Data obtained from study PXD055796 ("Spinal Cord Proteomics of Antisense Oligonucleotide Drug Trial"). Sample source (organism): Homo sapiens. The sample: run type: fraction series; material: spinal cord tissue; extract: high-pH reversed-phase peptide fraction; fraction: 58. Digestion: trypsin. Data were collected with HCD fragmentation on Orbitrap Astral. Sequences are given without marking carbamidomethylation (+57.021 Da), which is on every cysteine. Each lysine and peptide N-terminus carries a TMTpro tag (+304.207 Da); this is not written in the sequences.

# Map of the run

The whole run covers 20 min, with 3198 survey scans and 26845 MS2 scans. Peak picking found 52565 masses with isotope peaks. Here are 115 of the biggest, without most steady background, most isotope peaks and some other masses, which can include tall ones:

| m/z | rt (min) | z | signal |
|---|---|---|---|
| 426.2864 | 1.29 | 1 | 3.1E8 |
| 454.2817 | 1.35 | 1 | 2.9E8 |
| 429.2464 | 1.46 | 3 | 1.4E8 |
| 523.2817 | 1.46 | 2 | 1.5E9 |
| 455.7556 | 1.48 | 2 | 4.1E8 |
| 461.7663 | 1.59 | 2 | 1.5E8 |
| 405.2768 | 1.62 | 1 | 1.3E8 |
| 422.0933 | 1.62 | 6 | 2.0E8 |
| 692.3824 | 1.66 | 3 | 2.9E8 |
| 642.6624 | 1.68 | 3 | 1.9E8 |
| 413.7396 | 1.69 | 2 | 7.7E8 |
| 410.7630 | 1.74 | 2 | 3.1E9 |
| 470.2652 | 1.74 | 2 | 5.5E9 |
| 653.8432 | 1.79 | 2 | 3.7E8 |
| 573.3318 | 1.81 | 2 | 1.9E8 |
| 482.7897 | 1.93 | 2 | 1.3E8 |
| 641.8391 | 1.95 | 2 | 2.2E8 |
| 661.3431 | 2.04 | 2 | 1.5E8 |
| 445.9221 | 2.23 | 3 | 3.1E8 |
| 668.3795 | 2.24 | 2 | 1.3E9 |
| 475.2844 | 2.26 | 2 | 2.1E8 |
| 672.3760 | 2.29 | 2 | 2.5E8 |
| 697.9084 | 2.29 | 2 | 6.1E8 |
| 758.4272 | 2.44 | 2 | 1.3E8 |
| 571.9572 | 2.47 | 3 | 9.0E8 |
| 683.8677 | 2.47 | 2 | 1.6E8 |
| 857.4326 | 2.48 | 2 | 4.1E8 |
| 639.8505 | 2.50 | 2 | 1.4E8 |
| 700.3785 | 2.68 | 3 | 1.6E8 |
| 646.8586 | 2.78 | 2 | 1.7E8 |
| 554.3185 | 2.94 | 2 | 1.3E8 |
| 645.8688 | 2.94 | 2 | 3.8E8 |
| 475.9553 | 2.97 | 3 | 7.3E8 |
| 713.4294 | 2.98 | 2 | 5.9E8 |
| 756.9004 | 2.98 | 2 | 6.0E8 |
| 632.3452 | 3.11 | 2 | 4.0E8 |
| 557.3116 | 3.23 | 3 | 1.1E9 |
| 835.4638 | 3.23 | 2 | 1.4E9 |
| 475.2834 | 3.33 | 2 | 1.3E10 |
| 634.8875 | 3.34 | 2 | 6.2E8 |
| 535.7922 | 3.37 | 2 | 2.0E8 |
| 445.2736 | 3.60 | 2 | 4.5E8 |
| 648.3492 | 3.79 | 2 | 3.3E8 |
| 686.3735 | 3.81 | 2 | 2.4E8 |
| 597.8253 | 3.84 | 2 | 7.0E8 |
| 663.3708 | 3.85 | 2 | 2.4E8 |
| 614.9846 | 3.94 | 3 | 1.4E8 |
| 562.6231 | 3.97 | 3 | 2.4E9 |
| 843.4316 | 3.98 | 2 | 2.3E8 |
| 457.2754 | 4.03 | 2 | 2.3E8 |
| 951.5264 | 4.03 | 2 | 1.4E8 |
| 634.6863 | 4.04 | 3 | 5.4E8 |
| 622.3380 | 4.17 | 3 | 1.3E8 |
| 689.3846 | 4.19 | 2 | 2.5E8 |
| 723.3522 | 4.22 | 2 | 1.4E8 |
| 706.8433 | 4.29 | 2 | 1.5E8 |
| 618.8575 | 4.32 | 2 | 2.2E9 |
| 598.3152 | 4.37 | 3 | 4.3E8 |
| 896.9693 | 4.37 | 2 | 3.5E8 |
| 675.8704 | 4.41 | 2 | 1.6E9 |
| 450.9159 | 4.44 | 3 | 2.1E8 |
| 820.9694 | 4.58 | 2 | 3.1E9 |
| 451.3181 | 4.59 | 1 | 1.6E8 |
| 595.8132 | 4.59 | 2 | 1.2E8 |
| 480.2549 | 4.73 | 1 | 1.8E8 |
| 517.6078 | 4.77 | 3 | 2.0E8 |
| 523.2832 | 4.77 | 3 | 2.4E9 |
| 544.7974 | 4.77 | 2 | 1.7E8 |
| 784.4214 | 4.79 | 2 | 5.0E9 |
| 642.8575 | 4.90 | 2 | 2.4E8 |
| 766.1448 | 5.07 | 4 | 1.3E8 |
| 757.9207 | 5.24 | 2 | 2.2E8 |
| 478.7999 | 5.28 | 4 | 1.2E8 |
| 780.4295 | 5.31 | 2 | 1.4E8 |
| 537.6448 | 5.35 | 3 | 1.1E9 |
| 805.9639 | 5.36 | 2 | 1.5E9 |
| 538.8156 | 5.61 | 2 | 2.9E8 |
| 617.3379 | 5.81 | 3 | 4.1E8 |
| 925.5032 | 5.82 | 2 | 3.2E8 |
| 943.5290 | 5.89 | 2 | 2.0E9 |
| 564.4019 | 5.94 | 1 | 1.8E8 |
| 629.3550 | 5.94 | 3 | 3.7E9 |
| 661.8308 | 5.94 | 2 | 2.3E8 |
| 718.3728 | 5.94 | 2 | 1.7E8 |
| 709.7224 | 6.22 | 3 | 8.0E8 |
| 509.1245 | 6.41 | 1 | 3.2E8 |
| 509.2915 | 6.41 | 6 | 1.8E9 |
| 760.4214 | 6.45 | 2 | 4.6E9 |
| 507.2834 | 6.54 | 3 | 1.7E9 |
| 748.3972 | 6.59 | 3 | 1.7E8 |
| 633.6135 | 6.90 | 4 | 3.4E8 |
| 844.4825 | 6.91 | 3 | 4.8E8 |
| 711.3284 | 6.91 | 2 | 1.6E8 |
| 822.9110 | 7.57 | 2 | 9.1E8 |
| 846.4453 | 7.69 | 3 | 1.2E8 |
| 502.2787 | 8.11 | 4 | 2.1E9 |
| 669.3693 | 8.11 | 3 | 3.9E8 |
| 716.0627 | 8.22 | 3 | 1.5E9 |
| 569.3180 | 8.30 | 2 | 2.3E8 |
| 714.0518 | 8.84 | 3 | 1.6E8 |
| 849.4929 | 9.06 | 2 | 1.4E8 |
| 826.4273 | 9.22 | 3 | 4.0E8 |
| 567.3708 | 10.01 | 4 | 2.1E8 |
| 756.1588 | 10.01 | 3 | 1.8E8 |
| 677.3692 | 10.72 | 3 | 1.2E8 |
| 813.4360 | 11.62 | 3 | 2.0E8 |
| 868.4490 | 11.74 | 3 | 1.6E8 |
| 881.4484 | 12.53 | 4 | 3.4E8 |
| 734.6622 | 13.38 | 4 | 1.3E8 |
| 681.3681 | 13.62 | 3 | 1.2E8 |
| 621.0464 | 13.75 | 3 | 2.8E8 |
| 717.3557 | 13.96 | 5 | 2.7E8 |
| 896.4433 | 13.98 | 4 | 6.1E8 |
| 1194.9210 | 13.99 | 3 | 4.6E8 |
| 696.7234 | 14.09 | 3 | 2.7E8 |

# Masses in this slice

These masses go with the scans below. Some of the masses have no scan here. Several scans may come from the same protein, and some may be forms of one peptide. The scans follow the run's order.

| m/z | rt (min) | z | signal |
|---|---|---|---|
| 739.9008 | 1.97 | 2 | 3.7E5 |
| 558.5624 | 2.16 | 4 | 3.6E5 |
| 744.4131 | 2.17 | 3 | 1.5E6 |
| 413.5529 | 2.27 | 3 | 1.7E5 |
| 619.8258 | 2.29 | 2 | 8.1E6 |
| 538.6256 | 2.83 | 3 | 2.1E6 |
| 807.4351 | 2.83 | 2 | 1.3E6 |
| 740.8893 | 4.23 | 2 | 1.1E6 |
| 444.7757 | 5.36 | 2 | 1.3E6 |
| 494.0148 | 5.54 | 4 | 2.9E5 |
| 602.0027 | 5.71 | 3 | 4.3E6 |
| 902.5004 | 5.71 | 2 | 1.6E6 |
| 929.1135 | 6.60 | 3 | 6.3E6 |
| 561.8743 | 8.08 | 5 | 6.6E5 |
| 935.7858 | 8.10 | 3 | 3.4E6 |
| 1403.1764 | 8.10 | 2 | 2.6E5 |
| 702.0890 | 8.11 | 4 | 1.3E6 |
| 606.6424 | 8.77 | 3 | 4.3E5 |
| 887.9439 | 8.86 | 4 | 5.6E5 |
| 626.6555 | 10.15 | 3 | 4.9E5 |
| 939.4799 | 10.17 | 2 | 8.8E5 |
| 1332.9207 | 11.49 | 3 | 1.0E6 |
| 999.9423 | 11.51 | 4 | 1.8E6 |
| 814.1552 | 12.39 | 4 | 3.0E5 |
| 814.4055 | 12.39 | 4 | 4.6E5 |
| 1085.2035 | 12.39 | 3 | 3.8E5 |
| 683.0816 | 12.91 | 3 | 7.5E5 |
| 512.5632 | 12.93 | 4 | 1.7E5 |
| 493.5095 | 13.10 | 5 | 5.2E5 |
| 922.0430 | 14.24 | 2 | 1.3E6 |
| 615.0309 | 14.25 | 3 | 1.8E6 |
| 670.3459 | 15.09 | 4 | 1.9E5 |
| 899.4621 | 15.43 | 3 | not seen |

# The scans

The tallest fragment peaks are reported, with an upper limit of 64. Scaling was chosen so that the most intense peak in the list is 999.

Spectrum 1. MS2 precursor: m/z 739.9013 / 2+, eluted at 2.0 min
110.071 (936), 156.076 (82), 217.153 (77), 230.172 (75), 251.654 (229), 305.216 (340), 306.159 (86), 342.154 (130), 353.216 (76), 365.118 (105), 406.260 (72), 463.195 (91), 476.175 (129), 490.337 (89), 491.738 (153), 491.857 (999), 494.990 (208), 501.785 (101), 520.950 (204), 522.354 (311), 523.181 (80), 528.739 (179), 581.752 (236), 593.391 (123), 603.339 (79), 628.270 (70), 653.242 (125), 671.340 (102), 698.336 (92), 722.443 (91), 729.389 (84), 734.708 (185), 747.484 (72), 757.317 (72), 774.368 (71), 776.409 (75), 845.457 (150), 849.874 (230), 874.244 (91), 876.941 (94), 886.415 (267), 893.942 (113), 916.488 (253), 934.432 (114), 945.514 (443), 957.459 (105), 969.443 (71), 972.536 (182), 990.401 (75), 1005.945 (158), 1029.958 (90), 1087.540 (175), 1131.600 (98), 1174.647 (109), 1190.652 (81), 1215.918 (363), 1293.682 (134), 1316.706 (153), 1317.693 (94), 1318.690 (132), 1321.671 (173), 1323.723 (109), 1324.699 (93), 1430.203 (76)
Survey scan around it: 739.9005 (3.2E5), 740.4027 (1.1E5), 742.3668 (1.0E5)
Fragment assignments: 522.354 y2 +AK | 593.391 y3 +A | 722.443 y4 +E | 972.536 y6 +YS | 1087.540 y7 +D | 886.415 b5 | 957.459 b6 +A | 353.216 y4-NH3²⁺ | 305.216 tag ion
Peptide call: SDYSEAAK - 90%

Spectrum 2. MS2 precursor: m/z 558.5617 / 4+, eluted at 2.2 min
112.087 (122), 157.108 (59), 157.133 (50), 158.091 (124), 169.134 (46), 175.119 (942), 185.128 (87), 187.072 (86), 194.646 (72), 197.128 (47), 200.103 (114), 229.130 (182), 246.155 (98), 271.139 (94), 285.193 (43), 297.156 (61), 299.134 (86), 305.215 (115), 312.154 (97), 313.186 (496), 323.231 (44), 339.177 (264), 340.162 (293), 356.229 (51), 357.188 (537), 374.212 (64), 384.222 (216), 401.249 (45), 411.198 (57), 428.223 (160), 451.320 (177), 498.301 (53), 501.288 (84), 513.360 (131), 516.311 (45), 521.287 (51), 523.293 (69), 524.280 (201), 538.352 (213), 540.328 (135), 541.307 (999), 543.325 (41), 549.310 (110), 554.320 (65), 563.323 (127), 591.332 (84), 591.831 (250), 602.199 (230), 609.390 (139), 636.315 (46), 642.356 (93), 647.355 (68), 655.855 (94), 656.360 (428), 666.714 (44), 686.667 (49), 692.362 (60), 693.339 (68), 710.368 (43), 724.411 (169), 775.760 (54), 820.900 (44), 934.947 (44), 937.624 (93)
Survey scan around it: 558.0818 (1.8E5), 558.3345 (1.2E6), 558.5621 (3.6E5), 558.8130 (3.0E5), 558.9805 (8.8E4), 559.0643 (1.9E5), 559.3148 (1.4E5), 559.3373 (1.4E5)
Fragment assignments: 451.320 y1 +K | 538.352 y2 +S | 609.390 y3 +A | 724.411 y4 +D | 521.287 b2 +SE | 636.315 b3 +N(+0.98) | 693.339 b4 +G | 563.323 b5²⁺ +K | 591.831 b6²⁺ +G | 656.360 b7²⁺ +E | 554.320 b5-H2O²⁺ | 647.355 b7-H2O²⁺ | 305.215 tag ion
Peptide call: SEN(+0.98)GKGEPVDASK - 99%

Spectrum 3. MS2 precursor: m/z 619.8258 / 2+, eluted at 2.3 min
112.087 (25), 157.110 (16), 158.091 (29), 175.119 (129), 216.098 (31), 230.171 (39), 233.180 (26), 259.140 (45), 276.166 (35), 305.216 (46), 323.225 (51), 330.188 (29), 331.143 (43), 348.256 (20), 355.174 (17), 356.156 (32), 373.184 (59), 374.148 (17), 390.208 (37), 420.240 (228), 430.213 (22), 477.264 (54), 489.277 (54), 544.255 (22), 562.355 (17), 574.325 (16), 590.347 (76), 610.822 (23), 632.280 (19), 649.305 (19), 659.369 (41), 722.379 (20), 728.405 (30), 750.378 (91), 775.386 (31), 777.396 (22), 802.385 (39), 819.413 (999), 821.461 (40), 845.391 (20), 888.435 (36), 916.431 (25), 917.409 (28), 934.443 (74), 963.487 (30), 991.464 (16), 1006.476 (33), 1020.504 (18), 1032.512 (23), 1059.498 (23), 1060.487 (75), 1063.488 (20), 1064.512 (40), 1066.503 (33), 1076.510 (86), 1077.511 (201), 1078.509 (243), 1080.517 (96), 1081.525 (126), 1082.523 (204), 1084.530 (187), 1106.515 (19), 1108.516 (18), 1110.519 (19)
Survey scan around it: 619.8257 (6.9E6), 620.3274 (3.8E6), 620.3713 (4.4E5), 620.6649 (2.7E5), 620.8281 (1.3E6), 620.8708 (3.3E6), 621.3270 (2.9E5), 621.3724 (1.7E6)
Fragment assignments: 175.119 y1 +R | 276.166 y2 +T | 390.208 y3 +N | 489.277 y4 +V | 649.305 y5 +C | 819.413 y7 +GL | 420.240 b1 +N(+0.98) | 477.264 b2 +G | 590.347 b3 +L | 750.378 b4 +C | 963.487 b6 +VN | 157.110 y1-H2O | 158.091 y1-NH3 | 259.140 y2-NH3 | 373.184 y3-NH3 | 632.280 y5-NH3 | 802.385 y7-NH3 | 562.355 a3 | 722.379 a4 | 610.822 prec-H2O²⁺ | 216.098 internal-NT | 331.143 internal-GLC | 374.148 internal-CVN | 430.213 internal-GLCV | 112.087 R-NH3 immonium | 305.216 tag ion
Peptide call: N(+0.98)GLCVNTR - 99%

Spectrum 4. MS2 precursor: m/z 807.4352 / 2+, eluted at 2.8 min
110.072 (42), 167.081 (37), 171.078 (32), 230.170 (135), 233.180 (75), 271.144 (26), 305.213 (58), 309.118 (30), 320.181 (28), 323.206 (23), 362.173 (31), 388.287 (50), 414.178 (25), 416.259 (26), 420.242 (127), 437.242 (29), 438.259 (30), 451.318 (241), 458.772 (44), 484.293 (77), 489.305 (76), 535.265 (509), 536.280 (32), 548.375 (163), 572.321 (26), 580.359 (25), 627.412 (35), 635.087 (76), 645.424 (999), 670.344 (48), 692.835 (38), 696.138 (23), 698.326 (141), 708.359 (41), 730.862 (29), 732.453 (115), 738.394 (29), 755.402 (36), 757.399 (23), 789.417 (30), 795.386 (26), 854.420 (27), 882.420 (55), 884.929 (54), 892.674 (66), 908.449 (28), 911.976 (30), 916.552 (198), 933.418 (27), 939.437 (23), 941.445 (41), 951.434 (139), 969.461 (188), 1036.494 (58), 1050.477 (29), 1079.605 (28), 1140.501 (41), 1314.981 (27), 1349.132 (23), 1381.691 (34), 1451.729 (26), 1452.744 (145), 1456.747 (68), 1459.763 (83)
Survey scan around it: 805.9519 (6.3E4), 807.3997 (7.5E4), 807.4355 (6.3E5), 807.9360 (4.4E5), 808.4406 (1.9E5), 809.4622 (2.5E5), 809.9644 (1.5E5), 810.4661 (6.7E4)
Fragment assignments: 451.318 y1 +K | 548.375 y2 +P | 645.424 y3 +P | 732.453 y4 +S | 916.552 y6 +PS | 458.772 y6²⁺ | 1079.605 y7 +Y | 420.242 b1 +D | 535.265 b2 +D | 698.326 b3 +Y | 795.386 b4 +P | 882.420 b5 +S | 969.461 b6 +S | 627.412 y3-H2O | 951.434 b6-H2O | 670.344 a3 | 854.420 a5 | 305.213 tag ion
Peptide call: DDYPSSPPK - 99%

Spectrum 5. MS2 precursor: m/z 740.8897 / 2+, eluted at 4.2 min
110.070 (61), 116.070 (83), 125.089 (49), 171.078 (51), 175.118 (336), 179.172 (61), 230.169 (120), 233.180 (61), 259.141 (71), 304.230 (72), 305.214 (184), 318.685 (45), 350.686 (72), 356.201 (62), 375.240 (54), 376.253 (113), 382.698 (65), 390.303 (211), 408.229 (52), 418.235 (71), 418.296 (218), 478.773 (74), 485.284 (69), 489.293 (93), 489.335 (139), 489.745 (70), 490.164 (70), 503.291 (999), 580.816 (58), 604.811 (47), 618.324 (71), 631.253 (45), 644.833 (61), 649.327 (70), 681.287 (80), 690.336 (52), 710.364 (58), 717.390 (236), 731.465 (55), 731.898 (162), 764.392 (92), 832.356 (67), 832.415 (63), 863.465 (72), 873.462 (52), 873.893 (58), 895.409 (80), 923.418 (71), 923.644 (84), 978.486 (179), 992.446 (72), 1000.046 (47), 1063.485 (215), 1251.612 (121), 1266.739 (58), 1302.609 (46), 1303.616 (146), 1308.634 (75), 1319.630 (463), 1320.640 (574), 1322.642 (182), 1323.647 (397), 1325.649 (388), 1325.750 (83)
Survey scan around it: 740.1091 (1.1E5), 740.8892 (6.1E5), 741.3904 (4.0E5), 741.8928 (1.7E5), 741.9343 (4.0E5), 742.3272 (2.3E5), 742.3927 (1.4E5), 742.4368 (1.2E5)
Fragment assignments: 175.118 y1 +R | 375.240 y3 +VT | 503.291 y4 +Q | 618.324 y5 +D | 717.390 y6 +V | 832.415 y7 +D | 992.446 y8 +C | 1063.485 y9 +A | 418.296 b1 +L | 489.335 b2 +A | 764.392 b4 +CD | 863.465 b5 +V | 978.486 b6 +D | 259.141 y2-NH3 | 485.284 y4-H2O | 350.686 y6-NH3²⁺ | 390.303 a1 | 305.214 tag ion
Peptide call: LACDVDQVTR - 99%

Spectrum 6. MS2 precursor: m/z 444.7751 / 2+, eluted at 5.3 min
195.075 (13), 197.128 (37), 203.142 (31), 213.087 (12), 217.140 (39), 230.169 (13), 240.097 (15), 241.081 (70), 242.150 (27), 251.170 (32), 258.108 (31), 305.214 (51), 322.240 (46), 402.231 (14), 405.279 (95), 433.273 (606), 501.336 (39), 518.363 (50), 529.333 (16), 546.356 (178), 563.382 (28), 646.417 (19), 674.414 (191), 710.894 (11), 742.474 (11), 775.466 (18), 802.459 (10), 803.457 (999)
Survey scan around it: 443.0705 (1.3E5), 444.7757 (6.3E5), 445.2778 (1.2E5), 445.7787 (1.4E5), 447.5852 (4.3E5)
Fragment assignments: none made
Peptide call: no confident match

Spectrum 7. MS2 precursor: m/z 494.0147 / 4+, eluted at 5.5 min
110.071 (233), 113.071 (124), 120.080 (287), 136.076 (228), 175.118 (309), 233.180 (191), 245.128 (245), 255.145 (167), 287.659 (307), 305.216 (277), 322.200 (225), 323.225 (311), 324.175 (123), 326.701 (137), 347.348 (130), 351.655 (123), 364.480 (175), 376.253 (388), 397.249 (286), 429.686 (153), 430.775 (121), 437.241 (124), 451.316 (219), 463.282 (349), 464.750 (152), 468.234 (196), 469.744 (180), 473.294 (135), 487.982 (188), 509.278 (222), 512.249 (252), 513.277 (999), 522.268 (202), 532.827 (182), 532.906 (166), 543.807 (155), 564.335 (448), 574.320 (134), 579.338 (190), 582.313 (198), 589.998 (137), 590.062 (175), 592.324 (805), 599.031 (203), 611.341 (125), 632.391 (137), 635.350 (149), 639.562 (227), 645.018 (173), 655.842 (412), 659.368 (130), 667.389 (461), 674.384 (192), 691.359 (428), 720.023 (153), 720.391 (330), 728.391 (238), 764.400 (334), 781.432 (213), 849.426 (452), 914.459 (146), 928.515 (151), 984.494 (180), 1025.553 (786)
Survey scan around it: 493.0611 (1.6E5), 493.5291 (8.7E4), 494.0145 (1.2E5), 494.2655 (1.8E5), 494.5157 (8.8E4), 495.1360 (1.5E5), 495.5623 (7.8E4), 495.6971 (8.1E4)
Fragment assignments: 175.118 y1 +R | 667.389 y5 | 781.432 y6 +N | 928.515 y7 +F | 464.750 y7²⁺ | 1025.553 y8 +P | 513.277 y8²⁺ | 655.842 y11²⁺ +GEV | 691.359 y12²⁺ +A | 376.253 b1 +A | 463.282 b2 +S | 592.324 b3 +E | 720.391 b5 +AG | 849.426 b6 +E | 764.400 y6-NH3 | 574.320 b3-H2O | 564.335 a3 | 245.128 internal-PF | 110.071 H immonium | 120.080 F immonium | 305.216 tag ion
Peptide call: ASEAGEVPFNHEILR - 99%

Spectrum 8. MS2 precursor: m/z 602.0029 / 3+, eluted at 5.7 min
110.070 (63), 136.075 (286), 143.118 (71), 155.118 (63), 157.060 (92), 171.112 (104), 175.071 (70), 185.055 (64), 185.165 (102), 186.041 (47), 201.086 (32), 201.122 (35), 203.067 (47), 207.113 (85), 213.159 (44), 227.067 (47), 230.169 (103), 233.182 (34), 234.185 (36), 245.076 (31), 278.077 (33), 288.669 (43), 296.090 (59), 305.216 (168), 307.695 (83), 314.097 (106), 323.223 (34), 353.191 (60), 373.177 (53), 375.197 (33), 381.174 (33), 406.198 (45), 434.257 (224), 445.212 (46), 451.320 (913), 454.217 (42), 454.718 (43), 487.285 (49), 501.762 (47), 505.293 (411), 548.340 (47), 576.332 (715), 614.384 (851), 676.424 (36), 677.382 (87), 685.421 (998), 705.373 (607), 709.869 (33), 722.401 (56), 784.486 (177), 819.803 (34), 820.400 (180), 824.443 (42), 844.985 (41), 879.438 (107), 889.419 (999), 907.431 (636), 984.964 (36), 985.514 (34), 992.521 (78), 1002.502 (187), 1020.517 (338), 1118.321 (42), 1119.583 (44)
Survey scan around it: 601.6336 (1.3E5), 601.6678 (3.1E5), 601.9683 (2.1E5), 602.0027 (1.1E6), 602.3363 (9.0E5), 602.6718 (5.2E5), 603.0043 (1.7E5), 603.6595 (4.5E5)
Fragment assignments: 451.320 y1 +K | 614.384 y2 +Y | 307.695 y2²⁺ | 685.421 y3 +A | 784.486 y4 +V | 434.257 b1 +E | 505.293 b2 +A | 576.332 b3 +A | 705.373 b4 +E | 820.400 b5 +N(+0.98) | 907.431 b6 +S | 1020.517 b7 +L | 1119.583 b8 +V | 487.285 b2-H2O | 889.419 b6-H2O | 1002.502 b7-H2O | 548.340 a3 | 677.382 a4 | 879.438 a6 | 992.521 a7 | 143.118 internal-VA-CO | 171.112 internal-VA | 175.071 internal-N(+0.98)S-CO | 185.055 internal-N(+0.98)S-H2O | 185.165 internal-LV-CO | 201.086 internal-AE | 201.122 internal-SL | 203.067 internal-N(+0.98)S | 213.159 internal-LV | 227.067 internal-EN(+0.98)-H2O | 245.076 internal-EN(+0.98) | 136.075 Y immonium | 305.216 tag ion
Peptide call: EAAEN(+0.98)SLVAYK - 99%

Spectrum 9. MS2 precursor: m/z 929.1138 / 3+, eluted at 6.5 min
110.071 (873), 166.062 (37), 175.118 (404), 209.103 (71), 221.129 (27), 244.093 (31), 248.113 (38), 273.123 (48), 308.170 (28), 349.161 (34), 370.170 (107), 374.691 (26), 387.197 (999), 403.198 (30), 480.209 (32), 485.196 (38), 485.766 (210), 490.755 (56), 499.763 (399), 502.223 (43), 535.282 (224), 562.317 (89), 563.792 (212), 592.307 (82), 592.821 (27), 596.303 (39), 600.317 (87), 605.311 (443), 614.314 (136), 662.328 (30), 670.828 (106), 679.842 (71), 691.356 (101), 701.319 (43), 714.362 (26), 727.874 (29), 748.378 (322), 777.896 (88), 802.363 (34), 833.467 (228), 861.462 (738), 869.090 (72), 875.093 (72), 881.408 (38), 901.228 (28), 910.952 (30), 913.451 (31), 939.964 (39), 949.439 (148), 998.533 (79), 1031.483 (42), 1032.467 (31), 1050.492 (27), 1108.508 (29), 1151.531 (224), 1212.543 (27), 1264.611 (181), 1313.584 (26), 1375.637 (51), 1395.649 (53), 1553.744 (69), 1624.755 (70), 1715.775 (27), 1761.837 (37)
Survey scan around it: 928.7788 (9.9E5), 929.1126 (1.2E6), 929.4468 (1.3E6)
Fragment assignments: 562.317 b2 +QE | 691.356 b3 +E | 748.378 b4 +G | 861.462 b5 +L | 499.763 b6²⁺ +H | 535.282 b7²⁺ +A | 563.792 b8²⁺ +G | 614.314 b9²⁺ +T | 679.842 b10²⁺ +M | 910.952 b14²⁺ | 490.755 b6-H2O²⁺ | 605.311 b9-H2O²⁺ | 670.828 b10-H2O²⁺ | 777.896 b12-H2O²⁺ | 833.467 a5 | 209.103 internal-HA | 244.093 internal-QD | 308.170 internal-GLH | 403.198 internal-GTML | 110.071 H immonium
Peptide call: QEEGLHAGTMLTTFTAQDPDRY - 70%

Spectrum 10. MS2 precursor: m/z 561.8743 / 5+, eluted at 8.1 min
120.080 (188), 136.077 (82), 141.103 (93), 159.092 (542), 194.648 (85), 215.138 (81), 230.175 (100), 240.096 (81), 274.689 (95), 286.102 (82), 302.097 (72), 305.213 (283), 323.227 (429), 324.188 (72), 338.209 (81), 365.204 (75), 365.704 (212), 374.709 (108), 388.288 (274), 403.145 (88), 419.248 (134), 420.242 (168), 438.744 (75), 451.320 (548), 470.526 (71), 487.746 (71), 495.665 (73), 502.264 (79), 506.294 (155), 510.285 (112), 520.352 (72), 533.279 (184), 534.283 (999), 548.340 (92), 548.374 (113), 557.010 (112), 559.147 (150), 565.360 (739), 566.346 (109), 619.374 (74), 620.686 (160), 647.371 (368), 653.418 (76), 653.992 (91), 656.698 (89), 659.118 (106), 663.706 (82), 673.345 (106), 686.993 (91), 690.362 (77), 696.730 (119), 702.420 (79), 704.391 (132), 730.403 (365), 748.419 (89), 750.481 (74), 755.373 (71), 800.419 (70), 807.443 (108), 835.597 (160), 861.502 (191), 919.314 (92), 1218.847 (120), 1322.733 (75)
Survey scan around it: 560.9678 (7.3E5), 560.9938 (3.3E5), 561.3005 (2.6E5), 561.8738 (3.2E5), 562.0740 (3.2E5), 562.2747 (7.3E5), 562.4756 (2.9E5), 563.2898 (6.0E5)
Fragment assignments: 451.320 y1 +K | 565.360 y2 +N | 420.242 b1 +D | 534.283 b2 +N | 647.371 b3 +L | 748.419 b4 +T | 861.502 b5 +L | 548.340 y2-NH3 | 730.403 b4-H2O | 506.294 a2 | 619.374 a3 | 215.138 internal-LT | 302.097 internal-DGE | 502.264 internal-TLWT | 159.092 W immonium | 305.213 tag ion
Peptide call: DNLTLWTSDM(+15.99)QGDGEEQNK - 90%

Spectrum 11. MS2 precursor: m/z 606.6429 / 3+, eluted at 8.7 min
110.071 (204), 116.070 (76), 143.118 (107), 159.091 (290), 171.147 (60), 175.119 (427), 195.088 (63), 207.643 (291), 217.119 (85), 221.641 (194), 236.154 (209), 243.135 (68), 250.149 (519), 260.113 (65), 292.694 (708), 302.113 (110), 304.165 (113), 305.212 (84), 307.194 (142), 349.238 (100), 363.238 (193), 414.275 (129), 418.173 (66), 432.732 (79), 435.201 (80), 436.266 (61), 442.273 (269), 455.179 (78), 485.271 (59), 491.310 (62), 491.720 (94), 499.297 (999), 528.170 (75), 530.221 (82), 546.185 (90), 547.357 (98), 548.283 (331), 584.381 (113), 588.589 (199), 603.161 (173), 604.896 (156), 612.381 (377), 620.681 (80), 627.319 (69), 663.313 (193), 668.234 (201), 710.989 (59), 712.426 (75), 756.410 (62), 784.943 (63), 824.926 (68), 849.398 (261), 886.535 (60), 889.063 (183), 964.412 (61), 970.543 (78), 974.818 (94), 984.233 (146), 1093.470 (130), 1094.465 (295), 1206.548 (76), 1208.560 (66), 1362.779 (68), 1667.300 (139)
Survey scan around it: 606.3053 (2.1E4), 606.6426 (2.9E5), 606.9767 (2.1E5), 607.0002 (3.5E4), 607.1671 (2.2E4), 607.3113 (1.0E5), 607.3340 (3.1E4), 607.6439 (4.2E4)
Fragment assignments: 175.119 y1 +R | 304.165 y2 +E | 435.201 y3 +M | 548.283 y4 +L | 663.313 y5 +D | 849.398 y6 +W | 964.412 y7 +D | 1093.470 y8 +E | 1206.548 y9 +I | 442.273 b1 +H | 221.641 b1²⁺ | 499.297 b2 +G | 250.149 b2²⁺ | 612.381 b3 +I | 363.238 b4²⁺ +I | 485.271 b6²⁺ +ED | 418.173 y3-NH3 | 414.275 a1 | 584.381 a3 | 243.135 internal-IE | 302.113 internal-DW | 546.185 internal-EDWD | 110.071 H immonium | 159.091 W immonium | 305.212 tag ion
Peptide call: HGIIEDWDLMER - 99%

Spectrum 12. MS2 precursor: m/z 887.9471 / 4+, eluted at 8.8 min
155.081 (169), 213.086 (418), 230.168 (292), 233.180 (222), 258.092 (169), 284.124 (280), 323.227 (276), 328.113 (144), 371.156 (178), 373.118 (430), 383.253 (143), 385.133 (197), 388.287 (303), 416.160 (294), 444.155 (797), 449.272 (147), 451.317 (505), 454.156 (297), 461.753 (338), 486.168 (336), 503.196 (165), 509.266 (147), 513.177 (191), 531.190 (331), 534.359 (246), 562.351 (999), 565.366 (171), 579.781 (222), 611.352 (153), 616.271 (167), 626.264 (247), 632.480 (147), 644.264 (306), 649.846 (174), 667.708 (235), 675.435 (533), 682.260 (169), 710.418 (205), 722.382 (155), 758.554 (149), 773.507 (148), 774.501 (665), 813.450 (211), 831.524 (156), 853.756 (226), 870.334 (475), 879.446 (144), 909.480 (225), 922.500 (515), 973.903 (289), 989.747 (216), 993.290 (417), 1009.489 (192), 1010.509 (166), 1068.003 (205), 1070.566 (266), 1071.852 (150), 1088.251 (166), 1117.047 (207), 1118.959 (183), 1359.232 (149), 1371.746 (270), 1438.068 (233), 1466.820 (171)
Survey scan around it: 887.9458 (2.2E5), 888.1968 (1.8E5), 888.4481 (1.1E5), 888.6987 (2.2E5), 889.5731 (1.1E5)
Fragment assignments: 451.317 y1 +K | 611.352 y2 +C | 710.418 y3 +V | 922.500 y5 +PD | 461.753 y5²⁺ | 1117.047 y13²⁺ | 449.272 b2 +SG | 562.351 b3 +I | 675.435 b4 +I | 774.501 b5 +V | 831.524 b6 +G | 1466.820 y7-NH3 | 534.359 a3 | 328.113 internal-PDD | 385.133 internal-GPDD | 722.382 internal-ECK
Peptide call: SGIIVGPDDSAVDMDECKEPDVCK - 90%

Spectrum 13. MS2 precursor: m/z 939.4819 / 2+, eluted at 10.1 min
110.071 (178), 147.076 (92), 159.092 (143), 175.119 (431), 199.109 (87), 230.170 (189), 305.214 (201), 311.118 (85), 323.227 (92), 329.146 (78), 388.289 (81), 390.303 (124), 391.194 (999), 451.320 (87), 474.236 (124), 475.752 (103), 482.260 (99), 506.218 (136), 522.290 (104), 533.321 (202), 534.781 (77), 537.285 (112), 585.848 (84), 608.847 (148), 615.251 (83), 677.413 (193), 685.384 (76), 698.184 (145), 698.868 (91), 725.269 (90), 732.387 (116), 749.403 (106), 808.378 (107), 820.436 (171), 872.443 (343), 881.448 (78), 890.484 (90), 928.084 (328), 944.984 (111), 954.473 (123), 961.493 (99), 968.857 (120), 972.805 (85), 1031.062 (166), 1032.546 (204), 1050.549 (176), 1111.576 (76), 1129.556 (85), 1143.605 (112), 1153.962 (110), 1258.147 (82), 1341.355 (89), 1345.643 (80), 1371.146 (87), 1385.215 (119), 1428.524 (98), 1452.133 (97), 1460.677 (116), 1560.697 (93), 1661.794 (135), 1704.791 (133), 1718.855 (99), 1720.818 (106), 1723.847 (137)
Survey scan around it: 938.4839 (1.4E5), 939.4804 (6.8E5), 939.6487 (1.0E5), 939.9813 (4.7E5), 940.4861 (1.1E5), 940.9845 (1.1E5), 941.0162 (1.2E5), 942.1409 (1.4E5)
Fragment assignments: 175.119 y1 +R | 391.194 y3 +SE | 506.218 y4 +D | 872.443 y8 | 1129.556 y10 +AW | 1345.643 y12 +SE | 1460.677 y13 +D | 533.321 b2 +LD | 749.403 b4 +SE | 820.436 b5 +A | 390.303 a1 | 482.260 internal-PGVLD | 159.092 W immonium | 305.214 tag ion
Peptide call: LDSEAWPGVLDSER - 99%

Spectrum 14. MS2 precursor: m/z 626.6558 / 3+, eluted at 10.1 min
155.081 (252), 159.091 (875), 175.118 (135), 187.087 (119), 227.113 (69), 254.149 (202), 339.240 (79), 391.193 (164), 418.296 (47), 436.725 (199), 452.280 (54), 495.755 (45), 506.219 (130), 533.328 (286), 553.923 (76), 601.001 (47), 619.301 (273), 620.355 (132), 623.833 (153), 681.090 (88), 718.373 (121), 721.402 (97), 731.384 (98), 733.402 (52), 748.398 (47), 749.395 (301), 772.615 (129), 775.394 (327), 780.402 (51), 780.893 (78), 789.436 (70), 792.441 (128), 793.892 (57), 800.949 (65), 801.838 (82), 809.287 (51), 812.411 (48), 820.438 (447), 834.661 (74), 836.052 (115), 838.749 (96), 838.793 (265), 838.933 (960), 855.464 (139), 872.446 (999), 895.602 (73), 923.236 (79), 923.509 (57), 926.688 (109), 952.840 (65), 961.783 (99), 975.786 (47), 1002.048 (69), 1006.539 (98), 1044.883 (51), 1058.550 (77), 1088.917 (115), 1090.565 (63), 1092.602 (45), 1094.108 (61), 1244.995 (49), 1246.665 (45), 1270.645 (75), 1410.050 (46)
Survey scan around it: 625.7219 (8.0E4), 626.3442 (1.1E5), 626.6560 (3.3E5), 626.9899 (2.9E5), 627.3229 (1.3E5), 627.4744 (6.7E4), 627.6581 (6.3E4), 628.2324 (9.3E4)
The same neutral mass as scan 13, in a different charge state and at about the same time. The peaks in common include scan 13's b2, b4, b5, y1, y3, y4 and y8.
Fragment assignments: 175.118 y1 +R | 391.193 y3 +SE | 506.219 y4 +D | 619.301 y5 +L | 718.373 y6 +V | 775.394 y7 +G | 872.446 y8 +P | 436.725 y8²⁺ | 418.296 b1 +L | 533.328 b2 +D | 620.355 b3 +S | 749.395 b4 +E | 820.438 b5 +A | 731.384 b4-H2O | 721.402 a4 | 792.441 a5 | 155.081 internal-PG | 254.149 internal-PGV | 159.091 W immonium
Peptide call: LDSEAWPGVLDSER - 99%

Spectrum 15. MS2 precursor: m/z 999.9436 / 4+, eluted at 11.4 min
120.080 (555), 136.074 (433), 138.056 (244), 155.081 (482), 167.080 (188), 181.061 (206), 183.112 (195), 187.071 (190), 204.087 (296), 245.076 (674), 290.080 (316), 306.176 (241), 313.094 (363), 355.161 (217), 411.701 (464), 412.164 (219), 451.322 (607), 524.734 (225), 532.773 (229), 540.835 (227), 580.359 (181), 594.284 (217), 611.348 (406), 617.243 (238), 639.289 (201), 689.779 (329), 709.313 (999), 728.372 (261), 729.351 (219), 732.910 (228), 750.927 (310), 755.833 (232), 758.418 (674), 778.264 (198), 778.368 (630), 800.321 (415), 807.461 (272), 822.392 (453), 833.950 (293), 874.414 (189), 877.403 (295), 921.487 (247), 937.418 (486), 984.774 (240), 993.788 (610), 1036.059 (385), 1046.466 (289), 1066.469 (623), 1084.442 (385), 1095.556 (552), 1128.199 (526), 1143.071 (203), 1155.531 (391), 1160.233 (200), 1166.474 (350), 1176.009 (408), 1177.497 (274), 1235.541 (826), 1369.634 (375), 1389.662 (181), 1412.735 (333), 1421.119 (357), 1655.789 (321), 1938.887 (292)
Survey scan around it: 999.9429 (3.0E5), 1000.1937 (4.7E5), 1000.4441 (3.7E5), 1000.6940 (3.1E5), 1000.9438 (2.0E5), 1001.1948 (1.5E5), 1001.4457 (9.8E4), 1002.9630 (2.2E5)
Fragment assignments: 451.322 y1 +K | 611.348 y2 +C | 306.176 y2²⁺ | 758.418 y3 +F | 921.487 y4 +Y | 1095.556 y6 +SS | 1235.541 y19²⁺ | 594.284 b2 +CE | 709.313 b3 +D | 822.392 b4 +I | 937.418 b5 +D | 1066.469 b6 +E | 120.080 F immonium | 136.074 Y immonium
Peptide call: CEDIDECSTIPGICEGGECTNTVSSYFCK - 90%

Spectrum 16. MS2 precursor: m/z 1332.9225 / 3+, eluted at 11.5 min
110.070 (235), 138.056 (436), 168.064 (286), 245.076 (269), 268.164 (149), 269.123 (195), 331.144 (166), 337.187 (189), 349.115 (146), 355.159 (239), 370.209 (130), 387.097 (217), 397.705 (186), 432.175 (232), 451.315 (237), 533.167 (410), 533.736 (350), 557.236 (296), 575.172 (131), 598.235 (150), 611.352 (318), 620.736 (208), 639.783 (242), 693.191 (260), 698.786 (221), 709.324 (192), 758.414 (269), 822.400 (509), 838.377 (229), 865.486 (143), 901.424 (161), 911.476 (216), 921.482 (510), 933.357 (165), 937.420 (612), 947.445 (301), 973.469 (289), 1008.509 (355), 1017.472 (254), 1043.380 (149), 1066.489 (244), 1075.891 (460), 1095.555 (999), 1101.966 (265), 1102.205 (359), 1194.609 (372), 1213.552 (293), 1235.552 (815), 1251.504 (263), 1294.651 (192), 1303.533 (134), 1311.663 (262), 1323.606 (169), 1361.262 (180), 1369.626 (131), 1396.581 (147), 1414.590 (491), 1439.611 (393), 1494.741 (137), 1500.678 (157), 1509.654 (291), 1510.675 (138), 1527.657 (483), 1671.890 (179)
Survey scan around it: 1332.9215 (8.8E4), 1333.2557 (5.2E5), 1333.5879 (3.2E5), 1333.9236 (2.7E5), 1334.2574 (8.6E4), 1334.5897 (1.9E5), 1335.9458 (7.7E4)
The same neutral mass as scan 15, in a different charge state and at about the same time. Shared peaks include scan 15's b5, b6, y1, y2, y3, y4, y6 and y19²⁺.
Fragment assignments: 451.315 y1 +K | 611.352 y2 +C | 758.414 y3 +F | 921.482 y4 +Y | 1008.509 y5 +S | 1095.555 y6 +S | 1194.609 y7 +V | 1101.966 y16²⁺ | 1235.552 y19²⁺ +PGI | 709.324 b3 +CED | 822.400 b4 +I | 937.420 b5 +D | 1066.489 b6 +E | 1414.590 b9 +CST | 1527.657 b10 +I | 1396.581 b9-H2O | 1509.654 b10-H2O | 268.164 internal-IPG | 331.144 internal-GIC | 349.115 internal-CST | 557.236 internal-PGICE
Peptide call: CEDIDECSTIPGICEGGECTNTVSSYFCK - 99%

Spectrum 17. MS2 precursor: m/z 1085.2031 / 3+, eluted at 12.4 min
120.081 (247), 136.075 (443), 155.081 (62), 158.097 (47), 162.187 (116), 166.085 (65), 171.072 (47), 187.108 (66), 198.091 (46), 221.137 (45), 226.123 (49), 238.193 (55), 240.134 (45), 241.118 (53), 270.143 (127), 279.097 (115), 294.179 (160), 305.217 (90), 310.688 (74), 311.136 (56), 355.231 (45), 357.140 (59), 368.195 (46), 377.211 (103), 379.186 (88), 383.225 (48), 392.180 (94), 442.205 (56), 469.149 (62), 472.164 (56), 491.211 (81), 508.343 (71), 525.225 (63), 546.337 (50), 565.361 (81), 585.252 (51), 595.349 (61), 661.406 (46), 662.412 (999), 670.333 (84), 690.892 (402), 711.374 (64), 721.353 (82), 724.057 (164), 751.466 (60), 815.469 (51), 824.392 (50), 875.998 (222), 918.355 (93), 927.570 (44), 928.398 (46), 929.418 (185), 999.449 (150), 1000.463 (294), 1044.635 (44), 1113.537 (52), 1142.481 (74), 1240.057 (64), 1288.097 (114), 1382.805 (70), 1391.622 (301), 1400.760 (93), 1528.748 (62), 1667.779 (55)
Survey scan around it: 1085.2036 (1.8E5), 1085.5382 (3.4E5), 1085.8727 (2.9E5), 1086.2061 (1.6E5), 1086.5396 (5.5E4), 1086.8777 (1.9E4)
Fragment assignments: 508.343 y2 +GK | 565.361 y3 +G | 662.412 y4 +P | 1044.635 y8 | 1400.760 y12 | 670.333 b3 +DSY | 929.418 b6 +SGD | 1000.463 b7 +A | 1113.537 b8 +L | 1391.622 b10 +YD | 1667.779 b12 +LY | 270.143 internal-PAT | 357.140 internal-PDGS | 383.225 internal-PATL | 392.180 internal-LYD | 136.075 Y immonium
Peptide call: DSYSGDALYDLYADPDGSPATLPGGK - 90%

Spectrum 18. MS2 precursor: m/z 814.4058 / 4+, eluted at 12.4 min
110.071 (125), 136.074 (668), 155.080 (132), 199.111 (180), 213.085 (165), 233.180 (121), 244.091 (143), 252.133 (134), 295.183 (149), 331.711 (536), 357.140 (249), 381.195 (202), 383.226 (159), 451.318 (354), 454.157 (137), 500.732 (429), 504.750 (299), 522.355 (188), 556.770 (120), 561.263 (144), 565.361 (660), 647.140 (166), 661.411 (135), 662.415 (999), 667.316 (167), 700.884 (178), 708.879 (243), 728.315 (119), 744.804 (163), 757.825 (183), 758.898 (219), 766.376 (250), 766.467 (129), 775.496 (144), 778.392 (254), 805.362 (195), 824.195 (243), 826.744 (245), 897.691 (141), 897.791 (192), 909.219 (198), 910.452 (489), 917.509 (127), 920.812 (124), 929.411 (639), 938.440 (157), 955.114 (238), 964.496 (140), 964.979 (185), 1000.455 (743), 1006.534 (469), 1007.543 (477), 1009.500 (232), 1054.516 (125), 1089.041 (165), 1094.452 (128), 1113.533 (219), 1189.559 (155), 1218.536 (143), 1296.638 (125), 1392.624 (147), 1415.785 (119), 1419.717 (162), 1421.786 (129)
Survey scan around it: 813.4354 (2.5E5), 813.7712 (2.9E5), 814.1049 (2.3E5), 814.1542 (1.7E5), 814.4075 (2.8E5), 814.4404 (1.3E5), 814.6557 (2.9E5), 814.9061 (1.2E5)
Fragment assignments: 451.318 y1 +K | 565.361 y3 +GG | 662.415 y4 +P | 331.711 y4²⁺ | 775.496 y5 +L | 700.884 y12²⁺ | 929.411 b6 | 1000.455 b7 +A | 1113.533 b8 +L | 244.091 internal-GDA | 357.140 internal-PDGS | 383.226 internal-PATL | 136.074 Y immonium
Peptide call: DSYSGDALYDLYADPDGSPATLPGGK picked at isotope +1 - 90%

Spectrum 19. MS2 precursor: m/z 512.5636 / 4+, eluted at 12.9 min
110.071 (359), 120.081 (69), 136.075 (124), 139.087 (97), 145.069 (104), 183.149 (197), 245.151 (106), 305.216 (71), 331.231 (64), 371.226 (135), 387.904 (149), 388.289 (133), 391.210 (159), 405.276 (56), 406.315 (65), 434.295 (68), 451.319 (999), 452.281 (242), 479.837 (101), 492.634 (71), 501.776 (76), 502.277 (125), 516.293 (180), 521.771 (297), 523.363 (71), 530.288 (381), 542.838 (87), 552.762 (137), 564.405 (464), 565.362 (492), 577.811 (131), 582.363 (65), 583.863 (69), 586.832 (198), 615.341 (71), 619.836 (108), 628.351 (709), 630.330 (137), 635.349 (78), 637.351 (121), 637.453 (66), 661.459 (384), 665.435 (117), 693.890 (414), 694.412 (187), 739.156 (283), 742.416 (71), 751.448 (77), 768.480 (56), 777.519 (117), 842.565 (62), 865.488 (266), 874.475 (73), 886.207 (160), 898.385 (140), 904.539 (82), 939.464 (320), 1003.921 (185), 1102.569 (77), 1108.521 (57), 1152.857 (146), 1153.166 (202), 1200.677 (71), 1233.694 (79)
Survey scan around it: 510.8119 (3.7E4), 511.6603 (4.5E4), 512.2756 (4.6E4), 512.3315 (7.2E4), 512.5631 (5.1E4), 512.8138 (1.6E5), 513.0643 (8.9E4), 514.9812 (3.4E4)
Fragment assignments: 451.319 y1 +K | 564.405 y2 +L | 661.459 y3 +P | 331.231 y3²⁺ | 452.281 b1 +F | 565.362 b2 +I | 751.448 b3 +W | 865.488 b4 +N | 501.776 b5²⁺ +H | 530.288 b6²⁺ +G | 586.832 b7²⁺ +I | 637.351 b8²⁺ +T | 693.890 b9²⁺ +L | 742.416 b10²⁺ +P | 434.295 y1-NH3 | 521.771 b6-NH3²⁺ | 628.351 b8-H2O²⁺ | 110.071 H immonium | 120.081 F immonium | 305.216 tag ion
Peptide call: FIWNHGITLPLK - 99%

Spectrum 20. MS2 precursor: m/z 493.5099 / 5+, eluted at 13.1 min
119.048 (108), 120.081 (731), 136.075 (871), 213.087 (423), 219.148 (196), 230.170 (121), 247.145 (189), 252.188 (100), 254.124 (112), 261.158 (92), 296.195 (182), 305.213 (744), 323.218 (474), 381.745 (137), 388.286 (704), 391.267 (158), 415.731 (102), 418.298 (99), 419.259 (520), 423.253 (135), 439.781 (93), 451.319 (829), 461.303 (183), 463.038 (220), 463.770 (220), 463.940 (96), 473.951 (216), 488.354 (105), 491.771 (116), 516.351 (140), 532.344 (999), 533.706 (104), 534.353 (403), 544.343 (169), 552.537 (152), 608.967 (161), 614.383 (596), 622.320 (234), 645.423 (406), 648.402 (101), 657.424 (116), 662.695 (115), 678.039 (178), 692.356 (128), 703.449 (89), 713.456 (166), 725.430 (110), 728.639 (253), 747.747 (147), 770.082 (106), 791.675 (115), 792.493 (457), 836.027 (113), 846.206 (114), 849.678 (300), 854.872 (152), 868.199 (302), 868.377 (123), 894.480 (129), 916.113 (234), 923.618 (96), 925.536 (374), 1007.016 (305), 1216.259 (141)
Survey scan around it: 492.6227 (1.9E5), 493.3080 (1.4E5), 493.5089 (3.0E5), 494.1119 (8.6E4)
Fragment assignments: 451.319 y1 +K | 614.383 y2 +Y | 713.456 y3 +V | 925.536 y5 +PD | 836.027 y9²⁺ | 419.259 b1 +N | 532.344 b2 +I | 645.423 b3 +L | 792.493 b4 +F | 391.267 a1 | 120.081 F immonium | 136.075 Y immonium | 305.213 tag ion
Peptide call: NILFVITKPDVYK picked at isotope +1 - 99%

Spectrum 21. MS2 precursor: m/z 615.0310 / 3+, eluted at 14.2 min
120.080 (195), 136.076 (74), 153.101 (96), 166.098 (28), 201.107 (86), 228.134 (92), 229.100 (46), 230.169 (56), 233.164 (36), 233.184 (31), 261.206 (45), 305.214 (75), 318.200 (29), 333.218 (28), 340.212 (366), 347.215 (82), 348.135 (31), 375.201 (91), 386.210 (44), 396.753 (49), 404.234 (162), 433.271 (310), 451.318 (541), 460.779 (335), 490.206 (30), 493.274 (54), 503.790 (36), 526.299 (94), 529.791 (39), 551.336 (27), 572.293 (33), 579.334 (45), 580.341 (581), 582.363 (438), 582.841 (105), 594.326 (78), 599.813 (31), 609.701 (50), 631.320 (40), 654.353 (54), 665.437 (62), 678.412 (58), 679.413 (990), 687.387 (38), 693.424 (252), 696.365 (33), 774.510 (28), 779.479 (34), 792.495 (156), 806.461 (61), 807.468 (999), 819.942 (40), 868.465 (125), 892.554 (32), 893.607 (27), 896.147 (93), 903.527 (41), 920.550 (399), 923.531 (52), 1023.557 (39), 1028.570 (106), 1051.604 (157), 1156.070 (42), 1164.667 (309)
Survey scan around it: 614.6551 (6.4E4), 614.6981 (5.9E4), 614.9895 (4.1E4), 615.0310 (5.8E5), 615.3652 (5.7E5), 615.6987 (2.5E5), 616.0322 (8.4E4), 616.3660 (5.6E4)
Fragment assignments: 451.318 y1 +K | 582.363 y2 +M | 679.413 y3 +P | 340.212 y3²⁺ | 792.495 y4 +L | 396.753 y4²⁺ | 923.531 y5 +M | 433.271 b1 +Q | 580.341 b2 +F | 693.424 b3 +I | 807.468 b4 +N | 920.550 b5 +L | 1051.604 b6 +M | 1164.667 b7 +L | 903.527 b5-NH3 | 665.437 a3 | 892.554 a5 | 201.107 internal-PM-CO | 228.134 internal-IN | 229.100 internal-PM | 375.201 internal-FIN | 120.080 F immonium | 305.214 tag ion
Peptide call: QFINLMLPMK - 99%

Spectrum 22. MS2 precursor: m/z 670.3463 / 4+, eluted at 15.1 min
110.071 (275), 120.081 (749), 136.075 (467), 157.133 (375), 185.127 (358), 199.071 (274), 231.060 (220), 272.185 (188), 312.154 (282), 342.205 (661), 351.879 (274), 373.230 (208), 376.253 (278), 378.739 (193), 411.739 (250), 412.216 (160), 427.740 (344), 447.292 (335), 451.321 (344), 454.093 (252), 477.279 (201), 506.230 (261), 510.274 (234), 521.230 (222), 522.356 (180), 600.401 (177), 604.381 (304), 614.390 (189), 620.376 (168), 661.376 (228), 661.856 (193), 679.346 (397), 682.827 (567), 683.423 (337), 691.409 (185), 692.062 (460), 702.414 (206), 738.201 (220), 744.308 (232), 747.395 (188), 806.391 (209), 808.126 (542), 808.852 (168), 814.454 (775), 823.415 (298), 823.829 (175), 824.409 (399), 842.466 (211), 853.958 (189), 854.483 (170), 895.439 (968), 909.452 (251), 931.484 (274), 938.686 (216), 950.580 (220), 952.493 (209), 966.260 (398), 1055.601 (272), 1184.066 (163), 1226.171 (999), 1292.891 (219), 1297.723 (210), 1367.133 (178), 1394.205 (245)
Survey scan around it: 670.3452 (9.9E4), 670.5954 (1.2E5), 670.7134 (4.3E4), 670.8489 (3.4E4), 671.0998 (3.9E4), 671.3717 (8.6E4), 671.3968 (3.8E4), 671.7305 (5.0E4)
Fragment assignments: none made
Peptide call: no confident match

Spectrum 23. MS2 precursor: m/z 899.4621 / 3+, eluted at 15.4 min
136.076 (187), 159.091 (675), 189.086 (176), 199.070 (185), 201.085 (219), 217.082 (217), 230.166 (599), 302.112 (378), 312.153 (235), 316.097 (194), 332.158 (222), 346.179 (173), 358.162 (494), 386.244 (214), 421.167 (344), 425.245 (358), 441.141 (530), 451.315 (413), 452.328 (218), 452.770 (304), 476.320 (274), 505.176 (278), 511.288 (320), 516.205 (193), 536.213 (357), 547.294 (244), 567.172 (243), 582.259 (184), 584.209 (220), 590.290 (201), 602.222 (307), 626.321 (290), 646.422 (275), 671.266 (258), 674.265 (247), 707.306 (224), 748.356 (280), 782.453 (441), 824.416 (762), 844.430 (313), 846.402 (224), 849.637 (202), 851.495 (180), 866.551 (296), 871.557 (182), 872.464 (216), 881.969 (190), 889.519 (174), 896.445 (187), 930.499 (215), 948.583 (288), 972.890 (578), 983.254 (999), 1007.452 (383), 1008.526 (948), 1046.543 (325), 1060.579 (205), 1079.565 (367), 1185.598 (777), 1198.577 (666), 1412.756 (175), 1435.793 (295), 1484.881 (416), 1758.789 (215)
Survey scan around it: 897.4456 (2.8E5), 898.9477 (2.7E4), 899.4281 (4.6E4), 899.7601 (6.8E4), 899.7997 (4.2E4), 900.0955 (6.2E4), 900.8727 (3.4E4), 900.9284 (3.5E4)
Fragment assignments: 451.315 y1 +K | 1046.543 y6 | 824.416 b5 | 1008.526 b7 +AI | 1079.565 b8 +A | 136.076 Y immonium
Peptide call: AAFDDAIAELDTLSEESYK - 90%

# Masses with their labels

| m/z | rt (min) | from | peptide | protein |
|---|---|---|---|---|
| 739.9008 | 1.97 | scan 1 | SDYSEAAK | PRKDC |
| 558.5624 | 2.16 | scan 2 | SEN(+0.98)GKGEPVDASK | AMER2 |
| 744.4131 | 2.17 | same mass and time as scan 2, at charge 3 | SEN(+0.98)GKGEPVDASK | AMER2 |
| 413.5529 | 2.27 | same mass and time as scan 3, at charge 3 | N(+0.98)GLCVNTR | FBN1 |
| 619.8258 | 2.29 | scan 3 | N(+0.98)GLCVNTR | FBN1 |
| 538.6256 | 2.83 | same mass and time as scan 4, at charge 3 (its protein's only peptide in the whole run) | DDYPSSPPK | UBE2I (rests on one peptide) |
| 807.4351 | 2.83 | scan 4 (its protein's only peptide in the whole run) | DDYPSSPPK | UBE2I (rests on one peptide) |
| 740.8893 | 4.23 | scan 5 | LACDVDQVTR | PRKDC |
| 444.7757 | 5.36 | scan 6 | unlabelled | - |
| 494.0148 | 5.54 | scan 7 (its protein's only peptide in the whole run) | ASEAGEVPFNHEILR | COPS6 (rests on one peptide) |
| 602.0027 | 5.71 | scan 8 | EAAEN(+0.98)SLVAYK | YWHAE |
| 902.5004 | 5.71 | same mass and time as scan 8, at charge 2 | EAAEN(+0.98)SLVAYK | YWHAE |
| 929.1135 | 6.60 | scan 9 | QEEGLHAGTMLTTFTAQDPDRY (uncertain) | CDH2, if the peptide is right |
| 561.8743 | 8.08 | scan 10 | DNLTLWTSDM(+15.99)QGDGEEQNK | YWHAE |
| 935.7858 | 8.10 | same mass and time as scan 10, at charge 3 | DNLTLWTSDM(+15.99)QGDGEEQNK | YWHAE |
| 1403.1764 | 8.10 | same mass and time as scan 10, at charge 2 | DNLTLWTSDM(+15.99)QGDGEEQNK | YWHAE |
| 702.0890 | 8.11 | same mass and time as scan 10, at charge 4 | DNLTLWTSDM(+15.99)QGDGEEQNK | YWHAE |
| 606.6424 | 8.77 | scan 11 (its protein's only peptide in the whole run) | HGIIEDWDLMER | ACTR3B (rests on one peptide) |
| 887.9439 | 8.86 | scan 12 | SGIIVGPDDSAVDMDECKEPDVCK | FBN1 |
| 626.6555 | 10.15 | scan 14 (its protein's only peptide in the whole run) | LDSEAWPGVLDSER | WWC1 (rests on one peptide) |
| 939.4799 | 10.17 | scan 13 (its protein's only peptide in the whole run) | LDSEAWPGVLDSER | WWC1 (rests on one peptide) |
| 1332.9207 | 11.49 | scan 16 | CEDIDECSTIPGICEGGECTNTVSSYFCK | FBN1 |
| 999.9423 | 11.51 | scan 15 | CEDIDECSTIPGICEGGECTNTVSSYFCK | FBN1 |
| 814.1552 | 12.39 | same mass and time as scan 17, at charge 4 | DSYSGDALYDLYADPDGSPATLPGGK | AMER2 |
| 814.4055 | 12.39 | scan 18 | DSYSGDALYDLYADPDGSPATLPGGK picked at isotope +1 | AMER2 |
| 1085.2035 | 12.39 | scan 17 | DSYSGDALYDLYADPDGSPATLPGGK | AMER2 |
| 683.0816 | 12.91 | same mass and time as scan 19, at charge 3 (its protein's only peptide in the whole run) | FIWNHGITLPLK | TAF7 (rests on one peptide) |
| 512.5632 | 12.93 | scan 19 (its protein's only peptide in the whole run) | FIWNHGITLPLK | TAF7 (rests on one peptide) |
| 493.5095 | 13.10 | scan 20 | NILFVITKPDVYK picked at isotope +1 | NACA (or a close relative) |
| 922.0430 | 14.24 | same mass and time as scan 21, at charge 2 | QFINLMLPMK | PRKDC |
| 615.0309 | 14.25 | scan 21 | QFINLMLPMK | PRKDC |
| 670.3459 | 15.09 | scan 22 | unlabelled | - |
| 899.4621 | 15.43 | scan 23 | AAFDDAIAELDTLSEESYK | YWHAE |

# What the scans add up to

- Scans 1, 5 and 21: 3 peptides of DNA-dependent protein kinase catalytic subunit (PRKDC, P78527). These scans cover residues 972-981, 2963-2970 and 3966-3975 of its 4128 residues.
- Scans 2, 17 and 18: 2 peptides of APC membrane recruitment protein 2 (AMER2, Q8N7J2). These scans cover residues 173-185 and 548-573 of its 671 residues.
- Scans 3, 12, 15 and 16: 3 peptides of Fibrillin-1 (FBN1, P35555). These scans cover residues 286-314, 923-930 and 2115-2138 of its 2871 residues.
- Scans 8, 10 and 23: 3 peptides of 14-3-3 protein epsilon (YWHAE, P62258). These scans cover residues 143-153, 197-215 and 226-244 of its 255 residues.